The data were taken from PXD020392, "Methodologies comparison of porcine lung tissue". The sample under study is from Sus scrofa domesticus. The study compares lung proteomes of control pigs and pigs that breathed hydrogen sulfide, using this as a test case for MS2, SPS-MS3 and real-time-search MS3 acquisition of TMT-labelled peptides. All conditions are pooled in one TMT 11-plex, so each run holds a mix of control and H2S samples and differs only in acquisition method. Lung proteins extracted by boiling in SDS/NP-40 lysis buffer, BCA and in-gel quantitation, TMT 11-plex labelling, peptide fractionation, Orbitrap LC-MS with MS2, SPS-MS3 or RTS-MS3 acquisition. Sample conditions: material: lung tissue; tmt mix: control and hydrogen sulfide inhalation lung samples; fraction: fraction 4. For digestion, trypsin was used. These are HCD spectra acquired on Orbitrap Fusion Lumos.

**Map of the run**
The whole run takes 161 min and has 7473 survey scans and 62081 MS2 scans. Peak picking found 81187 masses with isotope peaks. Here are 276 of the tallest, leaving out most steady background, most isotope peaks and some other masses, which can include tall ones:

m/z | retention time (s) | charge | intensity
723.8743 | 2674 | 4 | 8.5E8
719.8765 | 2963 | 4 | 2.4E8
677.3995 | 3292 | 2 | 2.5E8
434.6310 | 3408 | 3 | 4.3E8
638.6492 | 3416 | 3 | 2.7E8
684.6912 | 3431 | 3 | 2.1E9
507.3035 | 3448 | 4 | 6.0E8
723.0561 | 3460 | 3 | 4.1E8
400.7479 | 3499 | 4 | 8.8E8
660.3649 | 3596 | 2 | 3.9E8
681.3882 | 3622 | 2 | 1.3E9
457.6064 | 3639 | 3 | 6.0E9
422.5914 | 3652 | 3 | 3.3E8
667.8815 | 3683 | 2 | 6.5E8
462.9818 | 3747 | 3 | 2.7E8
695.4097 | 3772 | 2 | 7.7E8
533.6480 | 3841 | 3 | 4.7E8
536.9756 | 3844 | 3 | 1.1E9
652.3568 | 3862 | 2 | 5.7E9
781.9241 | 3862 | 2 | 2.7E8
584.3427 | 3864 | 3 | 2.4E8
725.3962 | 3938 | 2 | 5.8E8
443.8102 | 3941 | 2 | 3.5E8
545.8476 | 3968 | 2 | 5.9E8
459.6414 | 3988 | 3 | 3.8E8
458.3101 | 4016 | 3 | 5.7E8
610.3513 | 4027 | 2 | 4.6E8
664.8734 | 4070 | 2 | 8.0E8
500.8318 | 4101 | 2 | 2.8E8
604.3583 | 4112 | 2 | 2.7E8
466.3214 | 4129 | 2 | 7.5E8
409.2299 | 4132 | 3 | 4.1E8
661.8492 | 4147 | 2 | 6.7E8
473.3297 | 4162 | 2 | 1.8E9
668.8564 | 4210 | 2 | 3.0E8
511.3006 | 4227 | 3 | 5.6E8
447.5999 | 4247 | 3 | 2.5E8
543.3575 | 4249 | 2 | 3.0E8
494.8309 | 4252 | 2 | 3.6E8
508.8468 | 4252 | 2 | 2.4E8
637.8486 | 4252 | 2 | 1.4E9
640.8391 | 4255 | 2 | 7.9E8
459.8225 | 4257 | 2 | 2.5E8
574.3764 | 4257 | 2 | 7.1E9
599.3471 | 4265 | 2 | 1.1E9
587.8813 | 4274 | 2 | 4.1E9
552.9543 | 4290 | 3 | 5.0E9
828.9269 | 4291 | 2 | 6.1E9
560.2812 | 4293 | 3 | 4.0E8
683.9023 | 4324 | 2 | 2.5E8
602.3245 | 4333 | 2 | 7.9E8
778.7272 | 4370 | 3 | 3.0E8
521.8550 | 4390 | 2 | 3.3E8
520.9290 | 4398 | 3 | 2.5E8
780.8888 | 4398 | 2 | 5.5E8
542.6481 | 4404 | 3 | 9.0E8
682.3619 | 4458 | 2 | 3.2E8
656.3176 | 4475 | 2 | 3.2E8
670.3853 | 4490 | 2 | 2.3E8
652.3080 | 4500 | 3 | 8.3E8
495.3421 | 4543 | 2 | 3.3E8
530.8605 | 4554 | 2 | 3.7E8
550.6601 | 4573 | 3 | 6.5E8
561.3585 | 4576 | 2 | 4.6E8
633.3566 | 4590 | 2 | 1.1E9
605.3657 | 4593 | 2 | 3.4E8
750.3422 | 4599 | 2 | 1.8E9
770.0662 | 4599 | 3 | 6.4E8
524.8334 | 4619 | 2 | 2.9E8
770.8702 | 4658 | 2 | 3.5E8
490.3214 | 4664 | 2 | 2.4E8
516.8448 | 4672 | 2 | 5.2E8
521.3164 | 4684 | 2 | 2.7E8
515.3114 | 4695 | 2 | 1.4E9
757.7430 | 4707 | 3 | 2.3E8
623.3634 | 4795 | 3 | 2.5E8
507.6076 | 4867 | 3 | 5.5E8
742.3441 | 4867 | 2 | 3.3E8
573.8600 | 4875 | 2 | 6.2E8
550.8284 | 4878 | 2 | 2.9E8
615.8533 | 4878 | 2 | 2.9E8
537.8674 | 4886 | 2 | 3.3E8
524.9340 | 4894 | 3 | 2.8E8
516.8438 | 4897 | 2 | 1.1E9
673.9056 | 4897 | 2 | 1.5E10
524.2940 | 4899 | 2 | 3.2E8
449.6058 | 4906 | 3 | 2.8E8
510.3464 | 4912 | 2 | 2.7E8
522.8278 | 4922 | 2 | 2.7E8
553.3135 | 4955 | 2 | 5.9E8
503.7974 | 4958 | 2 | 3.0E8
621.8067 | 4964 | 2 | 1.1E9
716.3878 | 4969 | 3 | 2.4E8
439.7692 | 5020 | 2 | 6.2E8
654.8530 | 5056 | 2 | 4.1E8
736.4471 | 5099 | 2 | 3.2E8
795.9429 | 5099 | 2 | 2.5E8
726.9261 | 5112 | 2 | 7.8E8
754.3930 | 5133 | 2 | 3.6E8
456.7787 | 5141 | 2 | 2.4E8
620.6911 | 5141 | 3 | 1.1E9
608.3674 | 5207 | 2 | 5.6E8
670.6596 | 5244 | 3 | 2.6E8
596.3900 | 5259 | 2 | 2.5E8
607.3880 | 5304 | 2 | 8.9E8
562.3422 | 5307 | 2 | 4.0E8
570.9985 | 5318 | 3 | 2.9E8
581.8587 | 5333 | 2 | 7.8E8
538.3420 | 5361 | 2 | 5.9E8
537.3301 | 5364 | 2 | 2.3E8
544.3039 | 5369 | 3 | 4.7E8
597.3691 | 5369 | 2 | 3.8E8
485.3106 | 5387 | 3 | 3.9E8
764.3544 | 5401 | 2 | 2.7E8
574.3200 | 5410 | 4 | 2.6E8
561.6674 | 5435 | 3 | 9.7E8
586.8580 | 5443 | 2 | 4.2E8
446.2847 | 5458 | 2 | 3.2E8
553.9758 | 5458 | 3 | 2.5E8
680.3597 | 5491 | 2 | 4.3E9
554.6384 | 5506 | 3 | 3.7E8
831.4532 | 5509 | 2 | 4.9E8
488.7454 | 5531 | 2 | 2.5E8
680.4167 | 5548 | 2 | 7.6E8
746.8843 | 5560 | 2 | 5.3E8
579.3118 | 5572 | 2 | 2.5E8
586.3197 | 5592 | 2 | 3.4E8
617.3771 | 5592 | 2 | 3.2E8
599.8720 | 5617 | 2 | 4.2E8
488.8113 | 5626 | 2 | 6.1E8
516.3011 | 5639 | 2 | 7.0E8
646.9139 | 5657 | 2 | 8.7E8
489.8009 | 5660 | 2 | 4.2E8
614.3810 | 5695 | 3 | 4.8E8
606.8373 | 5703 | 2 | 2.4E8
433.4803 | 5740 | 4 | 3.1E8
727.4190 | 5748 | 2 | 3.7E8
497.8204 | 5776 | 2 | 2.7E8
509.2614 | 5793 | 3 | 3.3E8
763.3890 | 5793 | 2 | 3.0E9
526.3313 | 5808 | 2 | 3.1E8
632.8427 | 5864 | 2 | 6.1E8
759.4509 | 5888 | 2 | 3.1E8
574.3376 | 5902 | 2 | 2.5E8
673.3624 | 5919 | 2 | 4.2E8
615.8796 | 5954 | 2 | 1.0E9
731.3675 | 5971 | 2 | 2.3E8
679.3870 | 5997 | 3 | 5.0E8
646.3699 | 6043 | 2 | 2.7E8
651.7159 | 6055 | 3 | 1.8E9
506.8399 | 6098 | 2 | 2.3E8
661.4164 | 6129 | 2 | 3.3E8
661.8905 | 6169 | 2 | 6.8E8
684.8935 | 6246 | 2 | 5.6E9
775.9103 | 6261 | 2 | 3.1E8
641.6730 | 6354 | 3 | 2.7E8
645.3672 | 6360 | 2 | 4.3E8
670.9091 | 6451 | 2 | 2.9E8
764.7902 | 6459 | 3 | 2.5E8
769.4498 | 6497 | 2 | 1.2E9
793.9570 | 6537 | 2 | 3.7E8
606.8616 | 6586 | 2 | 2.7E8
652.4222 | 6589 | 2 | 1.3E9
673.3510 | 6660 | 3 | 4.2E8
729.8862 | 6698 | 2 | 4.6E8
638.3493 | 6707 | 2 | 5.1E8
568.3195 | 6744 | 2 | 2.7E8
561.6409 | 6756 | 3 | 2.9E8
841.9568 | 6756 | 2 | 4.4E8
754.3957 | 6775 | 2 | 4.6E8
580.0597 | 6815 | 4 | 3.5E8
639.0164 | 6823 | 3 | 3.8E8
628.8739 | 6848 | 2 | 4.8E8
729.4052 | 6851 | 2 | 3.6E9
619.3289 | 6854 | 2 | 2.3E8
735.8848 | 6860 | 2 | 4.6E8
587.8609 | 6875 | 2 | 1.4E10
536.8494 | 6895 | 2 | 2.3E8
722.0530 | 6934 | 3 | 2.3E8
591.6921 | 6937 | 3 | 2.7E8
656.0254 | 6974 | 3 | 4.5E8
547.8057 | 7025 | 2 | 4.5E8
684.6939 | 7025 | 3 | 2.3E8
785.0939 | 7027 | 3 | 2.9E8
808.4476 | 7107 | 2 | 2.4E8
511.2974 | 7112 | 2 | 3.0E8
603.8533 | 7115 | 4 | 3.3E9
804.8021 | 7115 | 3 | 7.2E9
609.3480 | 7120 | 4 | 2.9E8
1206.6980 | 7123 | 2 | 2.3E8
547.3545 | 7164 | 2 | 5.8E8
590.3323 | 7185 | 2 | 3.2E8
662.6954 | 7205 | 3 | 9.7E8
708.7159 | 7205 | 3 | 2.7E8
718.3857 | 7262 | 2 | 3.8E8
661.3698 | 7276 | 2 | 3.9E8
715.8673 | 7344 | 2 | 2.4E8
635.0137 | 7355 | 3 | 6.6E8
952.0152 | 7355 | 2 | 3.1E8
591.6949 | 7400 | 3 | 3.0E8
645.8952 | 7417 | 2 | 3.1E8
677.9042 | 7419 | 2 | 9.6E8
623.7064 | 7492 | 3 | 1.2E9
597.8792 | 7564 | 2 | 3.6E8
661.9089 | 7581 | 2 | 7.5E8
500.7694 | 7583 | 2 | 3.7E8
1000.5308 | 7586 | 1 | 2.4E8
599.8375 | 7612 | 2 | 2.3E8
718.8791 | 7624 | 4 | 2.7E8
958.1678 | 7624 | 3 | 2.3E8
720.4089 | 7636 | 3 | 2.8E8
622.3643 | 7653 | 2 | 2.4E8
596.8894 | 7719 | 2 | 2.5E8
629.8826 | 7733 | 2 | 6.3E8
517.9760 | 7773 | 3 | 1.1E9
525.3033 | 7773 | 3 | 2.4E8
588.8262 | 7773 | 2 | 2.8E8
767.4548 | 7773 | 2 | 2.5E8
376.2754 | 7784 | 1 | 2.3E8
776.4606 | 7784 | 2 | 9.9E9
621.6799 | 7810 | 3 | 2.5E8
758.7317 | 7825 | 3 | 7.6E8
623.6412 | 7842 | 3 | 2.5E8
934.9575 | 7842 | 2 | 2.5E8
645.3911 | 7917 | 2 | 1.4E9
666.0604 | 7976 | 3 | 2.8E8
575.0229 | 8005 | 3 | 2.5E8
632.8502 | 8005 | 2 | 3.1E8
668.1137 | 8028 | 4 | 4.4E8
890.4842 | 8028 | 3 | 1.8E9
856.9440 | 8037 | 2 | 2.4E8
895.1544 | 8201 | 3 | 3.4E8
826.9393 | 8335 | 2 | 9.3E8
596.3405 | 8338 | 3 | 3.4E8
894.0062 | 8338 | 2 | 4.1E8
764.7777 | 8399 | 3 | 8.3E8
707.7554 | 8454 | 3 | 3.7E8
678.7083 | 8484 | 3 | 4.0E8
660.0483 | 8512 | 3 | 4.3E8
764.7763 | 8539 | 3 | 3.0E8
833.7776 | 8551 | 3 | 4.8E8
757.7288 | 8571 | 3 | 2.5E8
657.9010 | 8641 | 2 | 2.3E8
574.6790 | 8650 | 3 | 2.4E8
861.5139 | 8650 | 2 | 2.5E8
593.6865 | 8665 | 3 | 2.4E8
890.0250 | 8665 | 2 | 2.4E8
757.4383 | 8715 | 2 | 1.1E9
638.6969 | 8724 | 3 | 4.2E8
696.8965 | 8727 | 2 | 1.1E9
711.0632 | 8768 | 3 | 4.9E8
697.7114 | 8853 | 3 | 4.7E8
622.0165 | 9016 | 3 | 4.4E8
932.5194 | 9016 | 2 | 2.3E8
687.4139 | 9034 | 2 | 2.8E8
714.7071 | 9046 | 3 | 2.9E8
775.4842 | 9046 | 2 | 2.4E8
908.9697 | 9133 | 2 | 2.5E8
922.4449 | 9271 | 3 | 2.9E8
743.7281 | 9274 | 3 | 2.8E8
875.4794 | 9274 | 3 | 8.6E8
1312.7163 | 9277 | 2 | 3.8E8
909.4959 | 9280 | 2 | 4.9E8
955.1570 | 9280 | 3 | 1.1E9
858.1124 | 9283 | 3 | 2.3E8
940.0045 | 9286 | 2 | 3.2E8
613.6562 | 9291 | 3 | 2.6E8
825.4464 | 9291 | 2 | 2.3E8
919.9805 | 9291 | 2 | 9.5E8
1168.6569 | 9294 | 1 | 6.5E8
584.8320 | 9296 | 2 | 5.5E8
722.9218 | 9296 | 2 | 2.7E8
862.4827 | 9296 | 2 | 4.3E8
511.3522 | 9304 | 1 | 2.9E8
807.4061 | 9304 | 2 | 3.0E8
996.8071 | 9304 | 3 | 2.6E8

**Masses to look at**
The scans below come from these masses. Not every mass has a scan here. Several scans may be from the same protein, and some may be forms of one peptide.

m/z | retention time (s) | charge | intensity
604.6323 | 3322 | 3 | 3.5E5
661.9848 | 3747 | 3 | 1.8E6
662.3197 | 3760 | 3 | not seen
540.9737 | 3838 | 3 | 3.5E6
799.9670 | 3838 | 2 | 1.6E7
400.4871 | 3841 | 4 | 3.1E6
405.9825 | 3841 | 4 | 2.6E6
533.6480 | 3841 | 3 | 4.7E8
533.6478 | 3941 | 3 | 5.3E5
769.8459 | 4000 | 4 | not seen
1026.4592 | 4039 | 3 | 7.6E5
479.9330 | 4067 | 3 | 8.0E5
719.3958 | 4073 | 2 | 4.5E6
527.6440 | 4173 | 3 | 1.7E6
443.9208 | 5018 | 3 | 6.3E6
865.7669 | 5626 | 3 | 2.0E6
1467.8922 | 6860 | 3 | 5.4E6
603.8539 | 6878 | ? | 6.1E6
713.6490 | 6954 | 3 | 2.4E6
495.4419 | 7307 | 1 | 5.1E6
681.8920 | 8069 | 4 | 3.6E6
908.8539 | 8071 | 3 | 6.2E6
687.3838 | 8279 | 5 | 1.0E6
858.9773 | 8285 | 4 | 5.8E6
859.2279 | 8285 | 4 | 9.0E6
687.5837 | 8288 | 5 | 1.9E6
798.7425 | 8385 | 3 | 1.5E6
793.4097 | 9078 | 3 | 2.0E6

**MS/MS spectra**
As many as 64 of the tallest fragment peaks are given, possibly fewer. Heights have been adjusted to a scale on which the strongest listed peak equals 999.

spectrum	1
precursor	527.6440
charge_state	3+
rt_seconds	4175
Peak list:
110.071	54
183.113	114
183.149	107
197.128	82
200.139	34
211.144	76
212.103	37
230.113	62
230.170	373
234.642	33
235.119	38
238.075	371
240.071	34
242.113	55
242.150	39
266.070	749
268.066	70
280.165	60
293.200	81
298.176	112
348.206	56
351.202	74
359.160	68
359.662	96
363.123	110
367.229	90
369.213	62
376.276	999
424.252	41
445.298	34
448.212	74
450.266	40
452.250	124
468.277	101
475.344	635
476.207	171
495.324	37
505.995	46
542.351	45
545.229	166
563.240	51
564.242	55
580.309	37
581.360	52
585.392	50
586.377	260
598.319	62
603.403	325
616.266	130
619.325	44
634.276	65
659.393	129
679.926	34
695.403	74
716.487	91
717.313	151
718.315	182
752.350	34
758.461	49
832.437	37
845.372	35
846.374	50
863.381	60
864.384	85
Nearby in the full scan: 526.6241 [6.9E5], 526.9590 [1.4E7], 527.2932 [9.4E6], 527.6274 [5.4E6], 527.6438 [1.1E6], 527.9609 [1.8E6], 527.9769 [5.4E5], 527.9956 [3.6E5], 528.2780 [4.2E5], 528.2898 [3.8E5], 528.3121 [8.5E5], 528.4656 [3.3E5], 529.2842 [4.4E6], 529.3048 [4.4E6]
Matched peaks: 110.071: immonium H, 230.170: intact tag, 234.642: b2^2, 348.206: b4^2, 367.229: b1, 376.276: y1, 450.266: b2-H2O, 468.277: b2, 475.344: y2, 581.360: b3, 659.393: y4, 695.403: b4, 758.461: y5
Proposed peptide: (+229.16)-HTLNQVDS(-18.01)VK(+229.16)
Confidence: uncertain, 60%
Also possible: (+229.16)-HTLNQVD(-18.01)SVK(+229.16) [outside chance, 30%]

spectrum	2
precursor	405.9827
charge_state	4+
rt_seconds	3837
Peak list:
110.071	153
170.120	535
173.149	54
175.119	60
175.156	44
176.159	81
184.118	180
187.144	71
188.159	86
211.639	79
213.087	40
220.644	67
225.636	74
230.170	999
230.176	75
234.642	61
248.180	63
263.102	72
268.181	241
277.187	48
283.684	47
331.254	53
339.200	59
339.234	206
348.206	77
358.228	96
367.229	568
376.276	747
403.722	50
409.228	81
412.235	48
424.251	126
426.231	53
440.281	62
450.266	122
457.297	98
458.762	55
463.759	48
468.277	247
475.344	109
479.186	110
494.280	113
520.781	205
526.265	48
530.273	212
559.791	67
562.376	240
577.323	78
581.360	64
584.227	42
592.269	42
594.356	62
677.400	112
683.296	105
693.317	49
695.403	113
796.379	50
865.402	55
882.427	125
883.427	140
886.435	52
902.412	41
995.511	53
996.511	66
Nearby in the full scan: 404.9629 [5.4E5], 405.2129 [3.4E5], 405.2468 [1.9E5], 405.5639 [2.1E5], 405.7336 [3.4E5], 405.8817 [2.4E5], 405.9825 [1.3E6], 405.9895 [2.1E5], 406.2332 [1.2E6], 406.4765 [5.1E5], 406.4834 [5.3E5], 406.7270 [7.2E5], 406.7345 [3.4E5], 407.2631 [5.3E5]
Matched peaks: 110.071: immonium H, 184.118: b1^2, 225.636: b2-H2O^2, 230.170: intact tag, 234.642: b2^2, 339.200: b4-H2O^2, 339.234: a1, 348.206: b4^2, 367.229: b1, 376.276: y1, 403.722: b5-NH3^2, 412.235: b5^2, 440.281: a2, 450.266: b2-H2O, 463.759: y6^2, 468.277: b2, 475.344: y2, 479.186: internal NQVD(+21.98), 520.781: y7^2, 530.273: b7^2, 562.376: y3, 577.323: y8^2, 581.360: b3, 695.403: b4
Proposed peptide: (+229.16)-HTLNQVDSVK(+229.16) + a sodium ion in place of a proton (+21.982 Da) (site open)
Confidence: probable, 90%

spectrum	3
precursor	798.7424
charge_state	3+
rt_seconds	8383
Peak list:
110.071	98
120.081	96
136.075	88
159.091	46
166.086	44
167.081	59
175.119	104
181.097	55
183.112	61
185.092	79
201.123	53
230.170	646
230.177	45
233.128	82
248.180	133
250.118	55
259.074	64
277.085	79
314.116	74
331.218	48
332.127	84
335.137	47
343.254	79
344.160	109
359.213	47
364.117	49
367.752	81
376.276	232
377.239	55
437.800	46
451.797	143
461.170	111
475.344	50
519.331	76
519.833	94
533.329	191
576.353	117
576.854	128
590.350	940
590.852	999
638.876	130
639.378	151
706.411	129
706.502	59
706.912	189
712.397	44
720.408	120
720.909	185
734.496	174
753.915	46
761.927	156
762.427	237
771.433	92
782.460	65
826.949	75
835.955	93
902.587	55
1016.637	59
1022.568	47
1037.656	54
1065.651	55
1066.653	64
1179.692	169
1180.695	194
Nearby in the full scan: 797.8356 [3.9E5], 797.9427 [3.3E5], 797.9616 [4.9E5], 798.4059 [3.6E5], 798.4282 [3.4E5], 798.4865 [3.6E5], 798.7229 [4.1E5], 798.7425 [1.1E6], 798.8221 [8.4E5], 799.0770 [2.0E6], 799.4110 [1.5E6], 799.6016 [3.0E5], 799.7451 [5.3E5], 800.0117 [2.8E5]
Matched peaks: 120.081: immonium F, 136.075: immonium Y, 166.086: y1, 230.170: intact tag, 314.116: internal PSM(+15.99)-H2O, 332.127: internal PSM(+15.99), 364.117: internal SM(+15.99)E, 367.752: b2^2, 377.239: b1, 451.797: b4^2, 461.170: internal EPSM(+15.99), 533.329: b5^2, 590.350: b6^2, 590.852: b6^2 13C, 638.876: b7^2, 639.378: b7^2 13C, 706.502: a2, 720.408: b8^2, 720.909: b8^2 13C, 734.496: b2, 761.927: b9-H2O^2, 762.427: b9-H2O^2 13C, 902.587: b4, 1037.656: a5, 1065.651: b5, 1066.653: b5 13C, 1179.692: b6, 1180.695: b6 13C
Proposed peptide: (+229.16)-FK(+229.16)PAYNPYTEPSM(+15.99)EVF
Confidence: favoured, 70%
Also possible: (+229.16)-FK(+229.16)PAYNPYTEP(+15.99)SMEVF [outside chance, 25%]

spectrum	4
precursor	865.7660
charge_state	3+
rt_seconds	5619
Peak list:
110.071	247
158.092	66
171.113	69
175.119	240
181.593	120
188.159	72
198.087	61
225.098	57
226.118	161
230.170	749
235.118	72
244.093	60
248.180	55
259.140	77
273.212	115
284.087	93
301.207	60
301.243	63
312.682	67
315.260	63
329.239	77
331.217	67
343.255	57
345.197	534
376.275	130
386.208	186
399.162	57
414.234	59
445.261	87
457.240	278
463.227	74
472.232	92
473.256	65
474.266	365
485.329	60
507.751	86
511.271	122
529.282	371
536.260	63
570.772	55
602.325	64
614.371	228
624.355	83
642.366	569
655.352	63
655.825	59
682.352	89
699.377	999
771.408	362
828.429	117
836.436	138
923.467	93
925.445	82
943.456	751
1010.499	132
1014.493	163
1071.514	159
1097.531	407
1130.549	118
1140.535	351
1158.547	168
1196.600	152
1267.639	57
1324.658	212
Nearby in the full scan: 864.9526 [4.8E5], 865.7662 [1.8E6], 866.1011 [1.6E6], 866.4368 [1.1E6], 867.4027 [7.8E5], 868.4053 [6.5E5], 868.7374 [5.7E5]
Matched peaks: 110.071: immonium H, 158.092: y1-NH3, 171.113: internal LG, 175.119: y1, 225.098: internal SH, 226.118: internal PQ, 230.170: intact tag, 235.118: internal HP, 244.093: internal GDA, 259.140: y2-NH3, 345.197: b1, 399.162: internal SSSH, 457.240: y4-NH3, 474.266: y4, 511.271: b3-H2O, 529.282: b3, 602.325: y5, 614.371: a4, 624.355: b4-H2O, 642.366: b4, 682.352: y6-NH3, 699.377: y6, 771.408: b5, 828.429: b6, 836.436: y7, 923.467: y8, 925.445: b7-H2O, 943.456: b7, 1010.499: y9, 1014.493: b8, 1071.514: b9, 1097.531: y10, 1130.549: a10, 1140.535: b10-H2O, 1158.547: b10, 1196.600: y11, 1267.639: y12, 1324.658: y13
Proposed peptide: (+229.16)-DPSLEGDAGSLGAVSSSHPQPTTR
Confidence: secure, 99%

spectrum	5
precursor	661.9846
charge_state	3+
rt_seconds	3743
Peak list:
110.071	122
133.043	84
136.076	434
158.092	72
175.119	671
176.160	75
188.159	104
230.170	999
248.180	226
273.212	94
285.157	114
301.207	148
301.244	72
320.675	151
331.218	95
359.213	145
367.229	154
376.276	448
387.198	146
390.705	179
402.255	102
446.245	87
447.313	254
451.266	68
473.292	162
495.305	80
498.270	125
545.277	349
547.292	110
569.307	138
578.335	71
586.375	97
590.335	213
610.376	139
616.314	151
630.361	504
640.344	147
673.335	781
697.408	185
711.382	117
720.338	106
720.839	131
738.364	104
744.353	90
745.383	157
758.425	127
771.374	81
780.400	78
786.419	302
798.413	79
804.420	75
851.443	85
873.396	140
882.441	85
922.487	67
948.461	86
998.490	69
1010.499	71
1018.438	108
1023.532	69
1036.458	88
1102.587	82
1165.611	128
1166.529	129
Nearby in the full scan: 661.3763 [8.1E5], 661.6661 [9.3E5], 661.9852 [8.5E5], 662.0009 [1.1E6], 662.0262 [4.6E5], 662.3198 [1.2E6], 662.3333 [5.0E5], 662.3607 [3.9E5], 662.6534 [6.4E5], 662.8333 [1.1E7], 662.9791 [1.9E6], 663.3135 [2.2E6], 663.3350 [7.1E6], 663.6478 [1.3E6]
Matched peaks: 133.043: immonium C(cam), 136.076: immonium Y, 158.092: y1-NH3, 175.119: y1, 230.170: intact tag, 273.212: a1, 301.207: b1, 387.198: y3, 402.255: a2, 545.277: b3, 616.314: b4, 673.335: b5, 720.338: y13^2, 720.839: y13^2 13C, 758.425: a6, 771.374: y7-NH3, 786.419: b6, 1018.438: y9-NH3
Proposed peptide: (+229.16)-AEDAGIYSC(+57.02)GSTRPDR
Confidence: probable, 90%
Further peaks fit a co-eluting peptide: (+229.16)-HMAAASAEC(+57.02)QSYAK(+229.16)/3 at m/z 661.67, with 376.276: y1, 447.313: y2, 498.270: b2, 569.307: b3, 610.376: y3, 640.344: b4, 697.408: y4, 711.382: b5, 798.413: b6, 998.490: b8

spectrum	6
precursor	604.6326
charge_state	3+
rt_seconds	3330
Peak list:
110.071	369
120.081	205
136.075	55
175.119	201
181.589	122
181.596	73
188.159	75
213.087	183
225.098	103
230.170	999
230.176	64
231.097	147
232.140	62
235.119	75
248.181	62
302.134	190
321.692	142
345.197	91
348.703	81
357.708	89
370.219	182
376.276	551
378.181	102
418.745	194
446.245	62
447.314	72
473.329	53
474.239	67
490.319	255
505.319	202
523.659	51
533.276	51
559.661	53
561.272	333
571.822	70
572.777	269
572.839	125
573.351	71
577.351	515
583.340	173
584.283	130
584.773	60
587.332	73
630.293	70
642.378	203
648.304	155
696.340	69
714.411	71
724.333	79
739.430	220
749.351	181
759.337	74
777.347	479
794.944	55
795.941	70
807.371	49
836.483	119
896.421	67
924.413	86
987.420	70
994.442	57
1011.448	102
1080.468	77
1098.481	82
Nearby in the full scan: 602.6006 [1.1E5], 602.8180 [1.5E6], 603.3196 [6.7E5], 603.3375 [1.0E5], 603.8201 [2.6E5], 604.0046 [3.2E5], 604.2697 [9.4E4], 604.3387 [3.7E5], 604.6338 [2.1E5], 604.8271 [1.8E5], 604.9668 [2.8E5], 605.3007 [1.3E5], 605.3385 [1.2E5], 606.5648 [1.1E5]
Matched peaks: 110.071: immonium H, 120.081: immonium F, 225.098: internal SH, 230.170: intact tag, 345.197: b1, 348.703: y4-H2O^2, 357.708: y4^2, 376.276: y1, 446.245: a2, 474.239: b2, 490.319: y2, 533.276: a3, 561.272: b3, 577.351: y3, 630.293: b4-H2O, 648.304: b4, 714.411: y4, 749.351: a5, 759.337: b5-H2O, 777.347: b5, 896.421: a6, 924.413: b6, 1011.448: b7, 1080.468: b8-H2O, 1098.481: b8
Proposed peptide: (+229.16)-DESSEFSSHSNK(+229.16)
Confidence: secure, 99%

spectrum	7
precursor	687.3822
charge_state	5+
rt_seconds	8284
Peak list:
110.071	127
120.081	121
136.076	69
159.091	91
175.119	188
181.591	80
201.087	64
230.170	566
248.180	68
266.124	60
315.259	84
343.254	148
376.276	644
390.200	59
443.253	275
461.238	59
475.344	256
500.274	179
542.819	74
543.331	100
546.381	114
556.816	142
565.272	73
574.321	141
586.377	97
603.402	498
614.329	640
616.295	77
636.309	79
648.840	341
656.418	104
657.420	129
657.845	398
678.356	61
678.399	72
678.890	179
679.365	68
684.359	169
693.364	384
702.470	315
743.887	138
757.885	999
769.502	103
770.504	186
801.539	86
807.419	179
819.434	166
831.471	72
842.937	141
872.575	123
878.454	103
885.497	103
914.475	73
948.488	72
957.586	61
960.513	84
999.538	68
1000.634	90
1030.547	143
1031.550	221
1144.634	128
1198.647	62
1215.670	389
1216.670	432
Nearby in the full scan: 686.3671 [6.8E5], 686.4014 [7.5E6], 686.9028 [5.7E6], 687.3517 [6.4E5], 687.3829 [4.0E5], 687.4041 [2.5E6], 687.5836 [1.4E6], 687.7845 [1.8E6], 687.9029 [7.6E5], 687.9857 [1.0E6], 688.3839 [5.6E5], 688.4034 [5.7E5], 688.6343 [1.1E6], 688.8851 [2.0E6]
Matched peaks: 110.071: immonium H, 201.087: internal EA, 230.170: intact tag, 266.124: internal HQ, 376.276: y1, 443.253: b6^2, 475.344: y2, 500.274: b8^2, 546.381: y3, 556.816: b9^2, 586.377: y4-NH3, 603.402: y4, 614.329: b10^2, 648.840: b11-H2O^2, 657.845: b11^2, 684.359: b12-H2O^2, 693.364: b12^2, 702.470: y5, 757.885: b13^2, 801.539: y6, 807.419: b14^2, 842.937: b15^2, 872.575: y7, 878.454: b16^2, 885.497: b6, 999.538: b8, 1000.634: y8
Proposed peptide: (+229.16)-RLEAADGGLDSAEVAAQLGLEHQAVVGAVK(+229.16)
Confidence: secure, 98%

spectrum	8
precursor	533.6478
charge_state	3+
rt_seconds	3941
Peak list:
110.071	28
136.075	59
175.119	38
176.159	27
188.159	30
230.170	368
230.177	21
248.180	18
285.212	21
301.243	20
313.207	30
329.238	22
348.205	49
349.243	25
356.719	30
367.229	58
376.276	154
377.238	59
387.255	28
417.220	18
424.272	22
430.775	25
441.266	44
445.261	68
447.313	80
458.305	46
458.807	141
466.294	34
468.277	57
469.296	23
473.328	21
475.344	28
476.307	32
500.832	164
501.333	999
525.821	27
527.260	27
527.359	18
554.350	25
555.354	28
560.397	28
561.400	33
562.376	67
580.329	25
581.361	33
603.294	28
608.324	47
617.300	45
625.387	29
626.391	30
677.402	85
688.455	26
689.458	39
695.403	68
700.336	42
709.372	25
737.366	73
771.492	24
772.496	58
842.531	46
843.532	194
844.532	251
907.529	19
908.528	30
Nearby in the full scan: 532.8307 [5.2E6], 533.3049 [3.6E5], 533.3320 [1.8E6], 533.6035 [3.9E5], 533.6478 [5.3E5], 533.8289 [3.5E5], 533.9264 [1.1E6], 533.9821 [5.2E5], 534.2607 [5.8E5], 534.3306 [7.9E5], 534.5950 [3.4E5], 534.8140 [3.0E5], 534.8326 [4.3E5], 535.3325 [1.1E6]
Compared with scan 2, this peptide measures about 21.98 Da lighter. Shared peaks include scan 2's b1, b2, b3, b4, b4^2, y1, y2 and y3.
Matched peaks: 110.071: immonium H, 230.170: intact tag, 348.205: b4^2, 367.229: b1, 376.276: y1, 468.277: b2, 475.344: y2, 562.376: y3, 581.361: b3, 677.402: y4, 695.403: b4
Proposed peptide: (+229.16)-HTLNQVDSVK(+229.16)
Confidence: probable, 90%
Further peaks fit a co-eluting peptide: (+229.16)-SQYEVM(+15.99)AEQNR/3 at m/z 533.93, with 175.119: y1, 417.220: y3, 445.261: b2, 608.324: b3, 617.300: y5, 737.366: b4

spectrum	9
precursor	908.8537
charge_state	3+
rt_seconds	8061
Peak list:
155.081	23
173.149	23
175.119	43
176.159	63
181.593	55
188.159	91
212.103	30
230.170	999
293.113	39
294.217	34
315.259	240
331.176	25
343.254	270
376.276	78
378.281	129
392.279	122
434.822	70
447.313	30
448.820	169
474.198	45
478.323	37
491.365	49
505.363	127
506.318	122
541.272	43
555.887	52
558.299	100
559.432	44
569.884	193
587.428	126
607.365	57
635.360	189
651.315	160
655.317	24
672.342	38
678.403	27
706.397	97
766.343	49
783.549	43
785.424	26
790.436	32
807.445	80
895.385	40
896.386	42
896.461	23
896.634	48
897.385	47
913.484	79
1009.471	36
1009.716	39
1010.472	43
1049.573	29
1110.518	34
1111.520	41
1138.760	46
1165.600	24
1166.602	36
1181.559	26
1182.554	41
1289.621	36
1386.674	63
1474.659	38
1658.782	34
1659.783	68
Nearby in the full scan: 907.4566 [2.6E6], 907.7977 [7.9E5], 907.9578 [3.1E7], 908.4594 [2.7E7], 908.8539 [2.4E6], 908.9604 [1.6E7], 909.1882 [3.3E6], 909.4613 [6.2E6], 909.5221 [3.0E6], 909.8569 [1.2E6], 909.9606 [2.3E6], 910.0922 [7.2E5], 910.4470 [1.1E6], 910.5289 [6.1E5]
Matched peaks: 175.119: y1, 212.103: internal PGG, 230.170: intact tag, 294.217: b1^2, 392.279: b3^2, 448.820: b4^2, 474.198: internal PGGFD, 505.363: b5^2, 541.272: y5-NH3, 558.299: y5, 559.432: a1, 569.884: b6^2, 587.428: b1, 655.317: y6-NH3, 672.342: y6, 783.549: b3, 785.424: y7, 896.461: y8-NH3, 896.634: b4, 913.484: y8, 1009.716: b5, 1138.760: b6, 1289.621: y12, 1386.674: y13
Proposed peptide: (+229.16)-K(+229.16)PVILEVTPGGFDQINPATNR
Confidence: secure, 99%

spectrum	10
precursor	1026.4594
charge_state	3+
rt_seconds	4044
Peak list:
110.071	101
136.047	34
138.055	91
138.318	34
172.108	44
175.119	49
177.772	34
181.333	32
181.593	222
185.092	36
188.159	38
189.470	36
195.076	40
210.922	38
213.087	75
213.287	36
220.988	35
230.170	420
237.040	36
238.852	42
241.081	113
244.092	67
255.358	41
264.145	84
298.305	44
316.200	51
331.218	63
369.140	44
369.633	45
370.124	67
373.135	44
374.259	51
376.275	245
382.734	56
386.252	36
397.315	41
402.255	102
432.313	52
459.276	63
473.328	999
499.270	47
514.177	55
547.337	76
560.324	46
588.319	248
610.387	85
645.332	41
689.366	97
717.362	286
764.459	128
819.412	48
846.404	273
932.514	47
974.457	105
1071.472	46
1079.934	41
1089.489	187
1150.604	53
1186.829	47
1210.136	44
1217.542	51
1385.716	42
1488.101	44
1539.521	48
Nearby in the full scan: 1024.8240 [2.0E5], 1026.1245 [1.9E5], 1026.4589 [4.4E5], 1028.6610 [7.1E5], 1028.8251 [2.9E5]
Matched peaks: 110.071: immonium H, 185.092: internal SP, 230.170: intact tag, 244.092: internal QD, 331.218: b1, 373.135: internal EQD, 374.259: a2, 376.275: y1, 382.734: y5^2, 402.255: b2, 459.276: b3, 473.328: y2, 560.324: a4, 588.319: b4, 610.387: y3, 689.366: a5, 717.362: b5, 764.459: y5, 846.404: b6, 974.457: b7, 1071.472: b8-H2O, 1089.489: b8, 1150.604: y9-CH4SO, 1217.542: b9
Proposed peptide: (+229.16)-TAGEEEQDQEEEEEM(+15.99)TDSPGHPK(+229.16) via the M+1 peak
Confidence: secure, 99%

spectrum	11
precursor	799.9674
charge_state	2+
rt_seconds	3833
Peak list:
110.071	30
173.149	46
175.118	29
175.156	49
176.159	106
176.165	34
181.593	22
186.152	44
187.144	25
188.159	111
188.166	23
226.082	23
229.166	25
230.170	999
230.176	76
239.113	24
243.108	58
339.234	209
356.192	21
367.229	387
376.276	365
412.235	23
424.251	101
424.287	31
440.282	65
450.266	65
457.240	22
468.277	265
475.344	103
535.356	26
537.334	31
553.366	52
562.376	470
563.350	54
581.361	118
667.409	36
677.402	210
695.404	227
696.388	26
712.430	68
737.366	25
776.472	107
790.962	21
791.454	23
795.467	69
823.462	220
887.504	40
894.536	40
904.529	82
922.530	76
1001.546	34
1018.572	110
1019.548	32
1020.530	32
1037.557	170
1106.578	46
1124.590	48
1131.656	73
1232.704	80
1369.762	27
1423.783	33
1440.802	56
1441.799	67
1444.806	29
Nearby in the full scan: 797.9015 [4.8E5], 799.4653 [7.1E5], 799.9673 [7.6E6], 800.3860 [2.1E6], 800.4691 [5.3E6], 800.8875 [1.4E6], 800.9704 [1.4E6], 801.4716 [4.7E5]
The same neutral mass as scan 8, in a different charge state, but 2 min earlier. The peaks in common include scan 8's b1, b2, b3, b4, y1, y2, y3 and y4.
Matched peaks: 110.071: immonium H, 230.170: intact tag, 243.108: internal NQ, 339.234: a1, 356.192: internal LNQ, 367.229: b1, 376.276: y1, 412.235: b5^2, 440.282: a2, 450.266: b2-H2O, 457.240: internal TLNQ, 468.277: b2, 475.344: y2, 553.366: a3, 562.376: y3, 563.350: b3-H2O, 581.361: b3, 667.409: a4, 677.402: y4, 695.404: b4, 776.472: y5, 790.962: p-H2O^2, 791.454: p-NH3^2, 795.467: a5, 823.462: b5, 887.504: y6-NH3, 894.536: a6, 904.529: y6, 922.530: b6, 1001.546: y7-NH3, 1018.572: y7, 1019.548: b7-H2O, 1020.530: b7-NH3, 1037.557: b7, 1106.578: b8-H2O, 1124.590: b8, 1131.656: y8, 1232.704: y9
Proposed peptide: (+229.16)-HTLNQVDSVK(+229.16)
Confidence: secure, 99%

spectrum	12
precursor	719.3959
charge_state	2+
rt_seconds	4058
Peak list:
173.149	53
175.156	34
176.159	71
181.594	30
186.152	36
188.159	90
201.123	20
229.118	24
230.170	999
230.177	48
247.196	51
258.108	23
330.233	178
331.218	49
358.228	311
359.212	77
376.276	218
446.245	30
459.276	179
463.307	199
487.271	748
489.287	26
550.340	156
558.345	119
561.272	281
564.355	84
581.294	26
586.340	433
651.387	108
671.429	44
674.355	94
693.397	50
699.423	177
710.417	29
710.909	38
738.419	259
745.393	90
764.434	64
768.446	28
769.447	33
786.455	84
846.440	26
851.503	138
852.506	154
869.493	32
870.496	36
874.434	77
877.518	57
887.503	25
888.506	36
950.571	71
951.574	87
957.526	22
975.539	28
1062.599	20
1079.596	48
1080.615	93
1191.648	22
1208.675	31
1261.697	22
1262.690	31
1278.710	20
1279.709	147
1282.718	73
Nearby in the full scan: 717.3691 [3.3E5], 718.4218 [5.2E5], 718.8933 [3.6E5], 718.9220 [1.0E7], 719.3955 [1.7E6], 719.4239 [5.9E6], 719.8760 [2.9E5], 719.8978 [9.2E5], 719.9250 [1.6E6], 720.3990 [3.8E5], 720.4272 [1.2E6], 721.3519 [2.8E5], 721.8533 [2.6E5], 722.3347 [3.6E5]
Matched peaks: 230.170: intact tag, 331.218: a1, 359.212: b1, 376.276: y1, 446.245: b2, 463.307: y2, 561.272: b3, 564.355: y3, 674.355: b4, 693.397: y4, 745.393: b5, 764.434: y5, 846.440: a6, 874.434: b6, 877.518: y6
Proposed peptide: (+229.16)-ESDLAETSK(+229.16)
Confidence: secure, 99%
Further peaks fit a co-eluting peptide: (+229.16)-QEVISTSSK(+229.16)/2 at m/z 718.92, with 487.271: b2, 550.340: y3, 586.340: b3, 651.387: y4, 699.423: b4, 738.419: y5, 786.455: b5, 851.503: y6, 887.503: b6, 950.571: y7

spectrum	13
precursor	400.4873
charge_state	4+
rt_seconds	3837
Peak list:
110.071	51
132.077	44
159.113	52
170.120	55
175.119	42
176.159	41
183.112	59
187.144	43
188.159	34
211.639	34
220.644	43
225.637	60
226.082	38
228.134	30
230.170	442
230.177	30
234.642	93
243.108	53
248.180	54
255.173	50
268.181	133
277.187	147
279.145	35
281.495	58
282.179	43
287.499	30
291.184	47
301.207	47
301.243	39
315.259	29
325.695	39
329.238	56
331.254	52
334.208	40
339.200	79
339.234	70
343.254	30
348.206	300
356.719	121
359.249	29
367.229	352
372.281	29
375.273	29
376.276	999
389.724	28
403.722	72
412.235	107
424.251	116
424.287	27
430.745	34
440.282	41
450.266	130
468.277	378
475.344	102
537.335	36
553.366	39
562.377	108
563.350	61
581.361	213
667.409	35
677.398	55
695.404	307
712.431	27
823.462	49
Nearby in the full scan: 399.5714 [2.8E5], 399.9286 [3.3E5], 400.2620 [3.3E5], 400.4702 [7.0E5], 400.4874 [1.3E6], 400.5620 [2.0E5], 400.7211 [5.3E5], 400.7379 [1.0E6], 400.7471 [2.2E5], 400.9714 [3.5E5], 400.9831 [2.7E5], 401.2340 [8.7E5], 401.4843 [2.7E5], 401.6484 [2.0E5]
Same neutral mass as scan 11, in a different charge state and at about the same time. Shared peaks include that scan's b3, b4, b5, b5^2, y1, y2, y3 and y4.
Matched peaks: 110.071: immonium H, 225.637: b2-H2O^2, 228.134: internal LN, 230.170: intact tag, 234.642: b2^2, 243.108: internal NQ, 282.179: b3-H2O^2, 291.184: b3^2, 339.234: a1, 348.206: b4^2, 359.249: y1-NH3, 367.229: b1, 376.276: y1, 403.722: b5-NH3^2, 412.235: b5^2, 440.282: a2, 450.266: b2-H2O, 468.277: b2, 475.344: y2, 553.366: a3, 562.377: y3, 563.350: b3-H2O, 581.361: b3, 667.409: a4, 677.398: y4, 695.404: b4, 823.462: b5
Proposed peptide: (+229.16)-HTLNQVDSVK(+229.16)
Confidence: secure, 99%

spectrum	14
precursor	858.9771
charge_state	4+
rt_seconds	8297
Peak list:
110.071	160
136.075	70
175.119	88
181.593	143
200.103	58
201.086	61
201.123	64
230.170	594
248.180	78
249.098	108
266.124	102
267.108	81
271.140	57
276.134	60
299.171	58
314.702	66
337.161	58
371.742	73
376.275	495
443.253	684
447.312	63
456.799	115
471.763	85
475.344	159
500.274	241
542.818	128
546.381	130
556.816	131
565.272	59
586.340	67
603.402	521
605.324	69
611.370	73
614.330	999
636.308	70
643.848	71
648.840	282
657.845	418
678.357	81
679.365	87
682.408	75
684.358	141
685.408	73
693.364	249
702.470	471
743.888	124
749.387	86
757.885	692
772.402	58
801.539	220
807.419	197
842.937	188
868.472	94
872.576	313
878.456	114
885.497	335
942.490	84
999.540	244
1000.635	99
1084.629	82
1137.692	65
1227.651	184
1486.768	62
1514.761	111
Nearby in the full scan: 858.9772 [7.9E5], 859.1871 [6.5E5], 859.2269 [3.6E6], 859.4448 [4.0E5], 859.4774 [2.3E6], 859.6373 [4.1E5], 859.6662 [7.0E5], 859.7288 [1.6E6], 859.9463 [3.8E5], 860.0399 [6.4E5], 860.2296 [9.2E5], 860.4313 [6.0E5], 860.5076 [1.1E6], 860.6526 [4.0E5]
The same neutral mass as scan 7, at another charge and at about the same time. The peaks in common include that scan's y1, y2, y3, y4, y5, y6, y7 and y8.
Matched peaks: 110.071: immonium H, 200.103: internal AQ, 201.086: internal EA, 230.170: intact tag, 249.098: internal EH-H2O, 266.124: internal HQ, 267.108: internal EH, 271.140: internal AAQ, 299.171: internal QLG, 314.702: b3^2, 337.161: internal HQA, 376.275: y1, 443.253: b6^2, 471.763: b7^2, 475.344: y2, 500.274: b8^2, 546.381: y3, 556.816: b9^2, 603.402: y4, 605.324: b10-H2O^2, 611.370: b3-NH3, 614.330: b10^2, 648.840: b11-H2O^2, 657.845: b11^2, 682.408: b4-NH3, 684.358: b12-H2O^2, 693.364: b12^2, 702.470: y5, 757.885: b13^2, 801.539: y6, 807.419: b14^2, 842.937: b15^2, 868.472: b6-NH3, 872.576: y7, 878.456: b16^2, 885.497: b6, 942.490: b17^2, 999.540: b8, 1000.635: y8, 1137.692: y9, 1227.651: b10, 1486.768: a13, 1514.761: b13
Proposed peptide: (+229.16)-RLEAADGGLDSAEVAAQLGLEHQAVVGAVK(+229.16)
Confidence: secure, 99%

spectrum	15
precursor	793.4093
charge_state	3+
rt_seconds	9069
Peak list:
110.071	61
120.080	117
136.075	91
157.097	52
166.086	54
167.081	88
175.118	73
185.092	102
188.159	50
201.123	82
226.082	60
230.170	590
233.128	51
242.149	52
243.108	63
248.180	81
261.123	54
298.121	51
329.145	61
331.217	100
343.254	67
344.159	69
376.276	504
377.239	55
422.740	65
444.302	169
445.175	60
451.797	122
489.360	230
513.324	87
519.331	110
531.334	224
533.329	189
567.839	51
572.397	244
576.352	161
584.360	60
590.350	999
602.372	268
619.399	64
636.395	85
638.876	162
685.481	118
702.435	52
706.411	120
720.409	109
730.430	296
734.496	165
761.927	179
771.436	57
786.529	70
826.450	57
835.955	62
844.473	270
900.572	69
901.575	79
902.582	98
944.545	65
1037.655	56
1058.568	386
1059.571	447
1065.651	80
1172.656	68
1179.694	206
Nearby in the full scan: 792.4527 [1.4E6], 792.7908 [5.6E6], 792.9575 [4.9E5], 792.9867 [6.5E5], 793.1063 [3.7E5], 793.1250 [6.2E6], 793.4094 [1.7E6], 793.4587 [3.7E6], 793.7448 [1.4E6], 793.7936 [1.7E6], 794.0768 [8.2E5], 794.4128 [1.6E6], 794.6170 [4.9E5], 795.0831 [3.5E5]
Matched peaks: 120.080: immonium F, 136.075: immonium Y, 166.086: y1, 230.170: intact tag, 377.239: b1, 445.175: internal EPSM, 451.797: b4^2, 533.329: b5^2, 590.350: b6^2, 638.876: b7^2, 720.409: b8^2, 734.496: b2, 761.927: b9-H2O^2, 826.450: b10-H2O^2, 902.582: b4, 1037.655: a5, 1065.651: b5, 1179.694: b6
Proposed peptide: (+229.16)-FK(+229.16)PAYNPYTEPSMEVF
Confidence: secure, 99%

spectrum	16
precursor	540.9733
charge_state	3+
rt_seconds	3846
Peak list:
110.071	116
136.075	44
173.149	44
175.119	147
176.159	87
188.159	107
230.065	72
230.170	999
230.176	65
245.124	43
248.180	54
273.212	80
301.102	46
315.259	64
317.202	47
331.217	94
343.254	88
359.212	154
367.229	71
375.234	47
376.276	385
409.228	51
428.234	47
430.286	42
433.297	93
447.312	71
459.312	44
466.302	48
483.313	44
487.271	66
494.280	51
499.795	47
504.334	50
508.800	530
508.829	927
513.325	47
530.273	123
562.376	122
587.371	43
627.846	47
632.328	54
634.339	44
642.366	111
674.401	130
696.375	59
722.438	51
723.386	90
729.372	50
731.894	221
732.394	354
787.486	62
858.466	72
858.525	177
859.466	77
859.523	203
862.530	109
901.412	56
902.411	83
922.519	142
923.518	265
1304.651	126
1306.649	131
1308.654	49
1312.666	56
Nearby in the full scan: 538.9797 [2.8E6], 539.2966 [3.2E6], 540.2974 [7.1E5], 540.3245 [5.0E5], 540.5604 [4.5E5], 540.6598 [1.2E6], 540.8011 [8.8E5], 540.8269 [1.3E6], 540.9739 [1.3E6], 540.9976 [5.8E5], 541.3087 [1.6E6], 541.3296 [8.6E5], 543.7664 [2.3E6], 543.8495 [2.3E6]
Matched peaks: none
Proposed peptide: unknown

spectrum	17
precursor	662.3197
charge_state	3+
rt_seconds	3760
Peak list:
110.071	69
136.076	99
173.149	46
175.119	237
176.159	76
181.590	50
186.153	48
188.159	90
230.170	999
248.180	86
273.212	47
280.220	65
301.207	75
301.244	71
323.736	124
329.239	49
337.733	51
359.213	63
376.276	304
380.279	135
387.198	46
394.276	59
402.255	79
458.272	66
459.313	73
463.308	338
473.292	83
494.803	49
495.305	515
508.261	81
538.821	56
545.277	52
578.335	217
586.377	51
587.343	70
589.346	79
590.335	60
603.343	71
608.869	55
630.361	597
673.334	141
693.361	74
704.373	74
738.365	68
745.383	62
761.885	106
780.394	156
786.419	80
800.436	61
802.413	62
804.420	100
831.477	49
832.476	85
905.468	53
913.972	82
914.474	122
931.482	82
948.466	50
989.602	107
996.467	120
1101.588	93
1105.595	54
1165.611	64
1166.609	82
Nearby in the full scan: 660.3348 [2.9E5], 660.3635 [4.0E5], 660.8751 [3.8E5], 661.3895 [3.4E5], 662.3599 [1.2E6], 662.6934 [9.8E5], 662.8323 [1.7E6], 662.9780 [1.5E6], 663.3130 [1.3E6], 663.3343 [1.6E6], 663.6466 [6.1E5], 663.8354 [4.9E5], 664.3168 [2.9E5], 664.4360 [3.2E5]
Matched peaks: 136.076: immonium Y, 175.119: y1, 230.170: intact tag, 273.212: a1, 301.207: b1, 387.198: y3, 402.255: a2, 545.277: b3, 673.334: b5, 786.419: b6
Proposed peptide: (+229.16)-AEDAGIYSC(+57.02)GSTRPDR via the M+1 peak
Confidence: favoured, 75%

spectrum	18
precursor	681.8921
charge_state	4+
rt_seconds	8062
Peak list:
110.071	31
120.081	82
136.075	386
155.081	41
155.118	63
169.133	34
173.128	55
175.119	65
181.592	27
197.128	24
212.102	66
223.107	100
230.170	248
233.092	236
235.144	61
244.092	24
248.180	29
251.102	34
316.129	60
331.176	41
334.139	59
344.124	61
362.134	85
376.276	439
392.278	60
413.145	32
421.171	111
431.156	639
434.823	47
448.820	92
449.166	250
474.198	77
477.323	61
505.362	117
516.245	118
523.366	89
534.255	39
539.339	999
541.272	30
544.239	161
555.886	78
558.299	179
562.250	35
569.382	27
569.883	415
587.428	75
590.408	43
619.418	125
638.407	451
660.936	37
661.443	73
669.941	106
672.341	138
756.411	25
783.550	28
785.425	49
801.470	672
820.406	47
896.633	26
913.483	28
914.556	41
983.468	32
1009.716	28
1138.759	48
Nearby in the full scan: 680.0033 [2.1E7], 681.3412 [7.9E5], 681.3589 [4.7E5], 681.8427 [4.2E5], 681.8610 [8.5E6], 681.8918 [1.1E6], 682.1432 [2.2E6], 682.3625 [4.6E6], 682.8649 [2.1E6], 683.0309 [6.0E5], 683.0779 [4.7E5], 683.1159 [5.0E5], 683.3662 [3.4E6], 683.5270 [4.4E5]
Same neutral mass as scan 9, at another charge and at about the same time. Recurring here: that scan's b5^2, b6, b6^2, y1, y5, y6, y7 and y8.
Matched peaks: 120.081: immonium F, 175.119: y1, 212.102: internal PGG, 230.170: intact tag, 392.278: b3^2, 448.820: b4^2, 474.198: internal PGGFD, 505.362: b5^2, 541.272: y5-NH3, 558.299: y5, 569.883: b6^2, 587.428: b1, 619.418: b7^2, 660.936: b8-H2O^2, 669.941: b8^2, 672.341: y6, 783.550: b3, 785.425: y7, 896.633: b4, 913.483: y8, 1009.716: b5, 1138.759: b6
Proposed peptide: (+229.16)-K(+229.16)PVILEVTPGGFDQINPATNR
Confidence: secure, 99%

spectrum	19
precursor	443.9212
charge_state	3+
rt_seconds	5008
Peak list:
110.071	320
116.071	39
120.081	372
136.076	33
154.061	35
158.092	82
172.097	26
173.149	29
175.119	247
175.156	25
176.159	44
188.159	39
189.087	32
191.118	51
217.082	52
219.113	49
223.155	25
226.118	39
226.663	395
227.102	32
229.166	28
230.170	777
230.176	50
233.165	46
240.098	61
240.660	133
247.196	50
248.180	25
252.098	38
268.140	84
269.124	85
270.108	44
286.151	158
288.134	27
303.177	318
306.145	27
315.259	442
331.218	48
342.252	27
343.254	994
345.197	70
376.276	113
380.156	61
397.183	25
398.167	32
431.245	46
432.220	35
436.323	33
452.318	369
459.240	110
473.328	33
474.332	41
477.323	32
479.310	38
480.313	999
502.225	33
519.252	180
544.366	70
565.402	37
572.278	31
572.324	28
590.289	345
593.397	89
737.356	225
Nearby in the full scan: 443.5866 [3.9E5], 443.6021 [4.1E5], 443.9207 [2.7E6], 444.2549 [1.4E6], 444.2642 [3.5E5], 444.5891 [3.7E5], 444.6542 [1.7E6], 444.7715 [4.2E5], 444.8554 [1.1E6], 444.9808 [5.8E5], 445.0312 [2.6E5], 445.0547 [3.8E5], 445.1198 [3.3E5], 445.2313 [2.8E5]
Matched peaks: 110.071: immonium H, 120.081: immonium F, 158.092: y1-NH3, 175.119: y1, 189.087: internal SE-CO, 191.118: internal FA-CO, 217.082: internal SE, 219.113: internal FA, 230.170: intact tag, 240.660: b2^2, 286.151: y2-NH3, 288.134: internal FAS-H2O, 303.177: y2, 306.145: internal FAS, 315.259: a1, 343.254: b1, 432.220: y3, 452.318: a2, 480.313: b2, 502.225: y4-NH3, 519.252: y4, 565.402: a3, 572.278: y5-H2O, 590.289: y5, 593.397: b3, 737.356: y6
Proposed peptide: (+229.16)-LHLFASEQR
Confidence: secure, 99%

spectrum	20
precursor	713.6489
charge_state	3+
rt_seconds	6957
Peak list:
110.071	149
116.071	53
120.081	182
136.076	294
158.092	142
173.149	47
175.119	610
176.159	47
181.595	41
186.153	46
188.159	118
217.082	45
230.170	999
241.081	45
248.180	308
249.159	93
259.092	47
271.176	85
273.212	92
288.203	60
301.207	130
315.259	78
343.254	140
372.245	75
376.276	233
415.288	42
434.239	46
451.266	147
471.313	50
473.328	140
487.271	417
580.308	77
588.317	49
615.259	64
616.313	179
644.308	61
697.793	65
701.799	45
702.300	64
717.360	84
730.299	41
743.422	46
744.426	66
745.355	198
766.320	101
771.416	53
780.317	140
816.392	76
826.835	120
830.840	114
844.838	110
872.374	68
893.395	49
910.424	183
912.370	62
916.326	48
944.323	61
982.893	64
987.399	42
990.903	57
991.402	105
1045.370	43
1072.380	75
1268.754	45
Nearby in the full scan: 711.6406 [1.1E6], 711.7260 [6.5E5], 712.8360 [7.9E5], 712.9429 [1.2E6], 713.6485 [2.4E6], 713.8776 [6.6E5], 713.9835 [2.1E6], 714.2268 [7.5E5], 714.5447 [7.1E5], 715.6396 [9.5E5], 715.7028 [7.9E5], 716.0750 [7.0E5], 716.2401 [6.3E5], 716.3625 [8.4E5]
Matched peaks: none
Proposed peptide: unknown

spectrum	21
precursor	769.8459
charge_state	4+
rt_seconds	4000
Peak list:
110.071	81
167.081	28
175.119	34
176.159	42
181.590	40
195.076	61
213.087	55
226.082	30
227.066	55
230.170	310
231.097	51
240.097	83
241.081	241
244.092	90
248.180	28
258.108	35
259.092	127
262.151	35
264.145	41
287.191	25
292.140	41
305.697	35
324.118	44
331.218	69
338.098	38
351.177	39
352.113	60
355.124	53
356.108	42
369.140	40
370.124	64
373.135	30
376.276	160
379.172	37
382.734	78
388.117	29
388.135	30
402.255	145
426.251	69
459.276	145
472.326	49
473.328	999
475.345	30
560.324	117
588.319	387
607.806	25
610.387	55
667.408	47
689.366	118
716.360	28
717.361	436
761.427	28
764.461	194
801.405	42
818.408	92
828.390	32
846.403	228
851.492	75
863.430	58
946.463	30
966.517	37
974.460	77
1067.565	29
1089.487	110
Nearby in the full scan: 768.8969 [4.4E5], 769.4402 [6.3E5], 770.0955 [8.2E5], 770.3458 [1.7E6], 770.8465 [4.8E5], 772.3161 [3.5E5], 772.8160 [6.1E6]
Matched peaks: 110.071: immonium H, 230.170: intact tag, 231.097: internal EE-CO, 240.097: internal EQ-H2O, 241.081: internal EE-H2O, 244.092: internal QD, 258.108: internal EQ, 259.092: internal EE, 292.140: internal PGH, 305.697: y3^2, 331.218: b1, 355.124: internal EQD-H2O, 370.124: internal EEE-H2O, 373.135: internal EQD, 376.276: y1, 379.172: internal SPGH, 382.734: y5^2, 388.135: internal EEE, 402.255: b2, 426.251: y6^2, 459.276: b3, 473.328: y2, 560.324: a4, 588.319: b4, 607.806: y9^2, 610.387: y3, 667.408: y4, 689.366: a5, 717.361: b5, 764.461: y5, 818.408: a6, 828.390: b6-H2O, 846.403: b6, 851.492: y6, 946.463: a7, 966.517: y7, 974.460: b7, 1067.565: y8, 1089.487: b8
Proposed peptide: (+229.16)-TAGEEEQDQEEEEEM(+15.99)TDSPGHPK(+229.16)
Confidence: secure, 99%

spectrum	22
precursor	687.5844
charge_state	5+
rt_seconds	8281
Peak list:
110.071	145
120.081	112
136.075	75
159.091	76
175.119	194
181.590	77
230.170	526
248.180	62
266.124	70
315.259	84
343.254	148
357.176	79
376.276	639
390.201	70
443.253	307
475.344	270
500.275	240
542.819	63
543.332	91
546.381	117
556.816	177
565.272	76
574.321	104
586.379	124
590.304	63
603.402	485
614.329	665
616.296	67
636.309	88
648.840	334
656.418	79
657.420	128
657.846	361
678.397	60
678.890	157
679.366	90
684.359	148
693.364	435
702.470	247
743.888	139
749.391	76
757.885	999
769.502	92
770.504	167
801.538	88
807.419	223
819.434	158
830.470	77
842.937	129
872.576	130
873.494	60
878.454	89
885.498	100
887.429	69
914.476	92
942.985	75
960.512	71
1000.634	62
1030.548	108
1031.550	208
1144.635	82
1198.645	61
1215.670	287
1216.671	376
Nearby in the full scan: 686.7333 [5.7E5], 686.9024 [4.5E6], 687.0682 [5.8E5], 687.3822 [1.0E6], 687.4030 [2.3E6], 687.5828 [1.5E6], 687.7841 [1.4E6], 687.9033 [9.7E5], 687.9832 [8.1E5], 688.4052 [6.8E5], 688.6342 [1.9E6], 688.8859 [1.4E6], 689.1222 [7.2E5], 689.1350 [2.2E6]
Matched peaks: 110.071: immonium H, 230.170: intact tag, 266.124: internal HQ, 376.276: y1, 443.253: b6^2, 475.344: y2, 500.275: b8^2, 546.381: y3, 556.816: b9^2, 586.379: y4-NH3, 603.402: y4, 614.329: b10^2, 648.840: b11-H2O^2, 657.846: b11^2, 684.359: b12-H2O^2, 693.364: b12^2, 702.470: y5, 757.885: b13^2, 801.538: y6, 807.419: b14^2, 842.937: b15^2, 872.576: y7, 878.454: b16^2, 885.498: b6, 1000.634: y8
Proposed peptide: (+229.16)-RLEAADGGLDSAEVAAQLGLEHQAVVGAVK(+229.16) via the M+1 peak
Confidence: secure, 98%

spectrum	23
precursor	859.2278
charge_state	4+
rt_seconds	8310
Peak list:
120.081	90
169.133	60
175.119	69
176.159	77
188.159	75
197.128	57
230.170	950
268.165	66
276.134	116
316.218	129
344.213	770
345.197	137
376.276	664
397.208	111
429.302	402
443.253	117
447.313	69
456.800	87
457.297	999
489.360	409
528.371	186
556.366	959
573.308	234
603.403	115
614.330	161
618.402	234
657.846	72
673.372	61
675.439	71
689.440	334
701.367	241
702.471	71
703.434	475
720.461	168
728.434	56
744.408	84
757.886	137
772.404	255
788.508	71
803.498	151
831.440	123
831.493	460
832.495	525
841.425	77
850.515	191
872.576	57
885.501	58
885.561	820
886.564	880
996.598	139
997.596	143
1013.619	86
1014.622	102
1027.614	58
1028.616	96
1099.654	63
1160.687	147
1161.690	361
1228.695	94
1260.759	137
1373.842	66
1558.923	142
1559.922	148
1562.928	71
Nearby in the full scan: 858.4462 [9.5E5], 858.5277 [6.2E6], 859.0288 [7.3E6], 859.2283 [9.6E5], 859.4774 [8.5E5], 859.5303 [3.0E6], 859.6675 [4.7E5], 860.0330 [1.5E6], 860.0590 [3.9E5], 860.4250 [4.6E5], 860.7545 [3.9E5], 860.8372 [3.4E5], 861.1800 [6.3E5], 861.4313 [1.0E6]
Matched peaks: 230.170: intact tag, 376.276: y1, 443.253: b6^2, 528.371: y3-H2O, 603.403: y4, 614.330: b10^2, 657.846: b11^2, 702.471: y5, 757.886: b13^2, 872.576: y7, 885.501: b6
Proposed peptide: (+229.16)-RLEAADGGLDSAEVAAQLGLEHQAVVGAVK(+229.16) via the M+1 peak
Confidence: probable, 90%

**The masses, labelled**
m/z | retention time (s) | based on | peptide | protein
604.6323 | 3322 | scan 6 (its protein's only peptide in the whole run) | (+229.16)-DESSEFSSHSNK(+229.16) | PAXBP1 (rests on one peptide)
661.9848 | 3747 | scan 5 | (+229.16)-AEDAGIYSC(+57.02)GSTRPDR | Papilin (A0A8D0TYZ0)
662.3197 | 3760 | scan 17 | (+229.16)-AEDAGIYSC(+57.02)GSTRPDR via the M+1 peak (uncertain) | Papilin (A0A8D0TYZ0), if the peptide is right
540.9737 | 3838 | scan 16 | unknown | -
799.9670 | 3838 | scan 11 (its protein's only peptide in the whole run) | (+229.16)-HTLNQVDSVK(+229.16) | AHSG (rests on one peptide)
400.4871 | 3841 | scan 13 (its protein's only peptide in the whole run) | (+229.16)-HTLNQVDSVK(+229.16) | AHSG (rests on one peptide)
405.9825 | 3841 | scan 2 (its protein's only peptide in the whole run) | (+229.16)-HTLNQVDSVK(+229.16) with a sodium ion in place of a proton (+21.982 Da); the site is not settled | AHSG (rests on one peptide)
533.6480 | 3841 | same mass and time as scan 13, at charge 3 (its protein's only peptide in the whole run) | (+229.16)-HTLNQVDSVK(+229.16) | AHSG (rests on one peptide)
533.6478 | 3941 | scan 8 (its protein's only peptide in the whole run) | (+229.16)-HTLNQVDSVK(+229.16) | AHSG (rests on one peptide)
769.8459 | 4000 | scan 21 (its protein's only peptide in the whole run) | (+229.16)-TAGEEEQDQEEEEEM(+15.99)TDSPGHPK(+229.16) | CNPY4 (rests on one peptide)
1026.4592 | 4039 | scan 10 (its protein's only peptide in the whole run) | (+229.16)-TAGEEEQDQEEEEEM(+15.99)TDSPGHPK(+229.16) via the M+1 peak | CNPY4 (rests on one peptide)
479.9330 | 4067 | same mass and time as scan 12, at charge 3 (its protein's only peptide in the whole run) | (+229.16)-ESDLAETSK(+229.16) | LPXN (rests on one peptide)
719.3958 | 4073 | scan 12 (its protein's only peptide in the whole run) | (+229.16)-ESDLAETSK(+229.16) | LPXN (rests on one peptide)
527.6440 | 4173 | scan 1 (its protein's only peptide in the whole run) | (+229.16)-HTLNQVDS(-18.01)VK(+229.16) (site uncertain) | AHSG (rests on one peptide)
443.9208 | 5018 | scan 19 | (+229.16)-LHLFASEQR | DNAJC13
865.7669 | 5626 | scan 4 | (+229.16)-DPSLEGDAGSLGAVSSSHPQPTTR | Papilin (A0A8D0TYZ0)
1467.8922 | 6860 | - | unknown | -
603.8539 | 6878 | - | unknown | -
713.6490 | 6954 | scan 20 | unknown | -
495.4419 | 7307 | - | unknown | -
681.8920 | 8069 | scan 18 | (+229.16)-K(+229.16)PVILEVTPGGFDQINPATNR | DNAJC13
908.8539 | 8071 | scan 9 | (+229.16)-K(+229.16)PVILEVTPGGFDQINPATNR | DNAJC13
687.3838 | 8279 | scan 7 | (+229.16)-RLEAADGGLDSAEVAAQLGLEHQAVVGAVK(+229.16) | FARSA
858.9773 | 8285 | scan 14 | (+229.16)-RLEAADGGLDSAEVAAQLGLEHQAVVGAVK(+229.16) | FARSA
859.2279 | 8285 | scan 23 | (+229.16)-RLEAADGGLDSAEVAAQLGLEHQAVVGAVK(+229.16) via the M+1 peak | FARSA
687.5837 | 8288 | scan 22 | (+229.16)-RLEAADGGLDSAEVAAQLGLEHQAVVGAVK(+229.16) via the M+1 peak | FARSA
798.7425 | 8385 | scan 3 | (+229.16)-FK(+229.16)PAYNPYTEPSM(+15.99)EVF (site uncertain) | FARSA
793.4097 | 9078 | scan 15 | (+229.16)-FK(+229.16)PAYNPYTEPSMEVF | FARSA

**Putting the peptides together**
- Scans 3, 7, 14, 15, 22 and 23: 2 peptides of Phenylalanine--tRNA ligase alpha subunit (FARSA, A0A8D1XVD5). These scans cover residues 13-42 and 405-420 of its 544 residues.
- Scans 4 and 5: 2 peptides of Papilin (A0A8D0TYZ0). These scans cover residues 984-999 and 1029-1052 of its 1325 residues. Scan 17 may belong here too.
- Scans 9, 18 and 19: 2 peptides of DnaJ heat shock protein family (Hsp40) member C13 (DNAJC13, A0A286ZQV5). These scans cover residues 126-146 and 179-187 of its 2248 residues.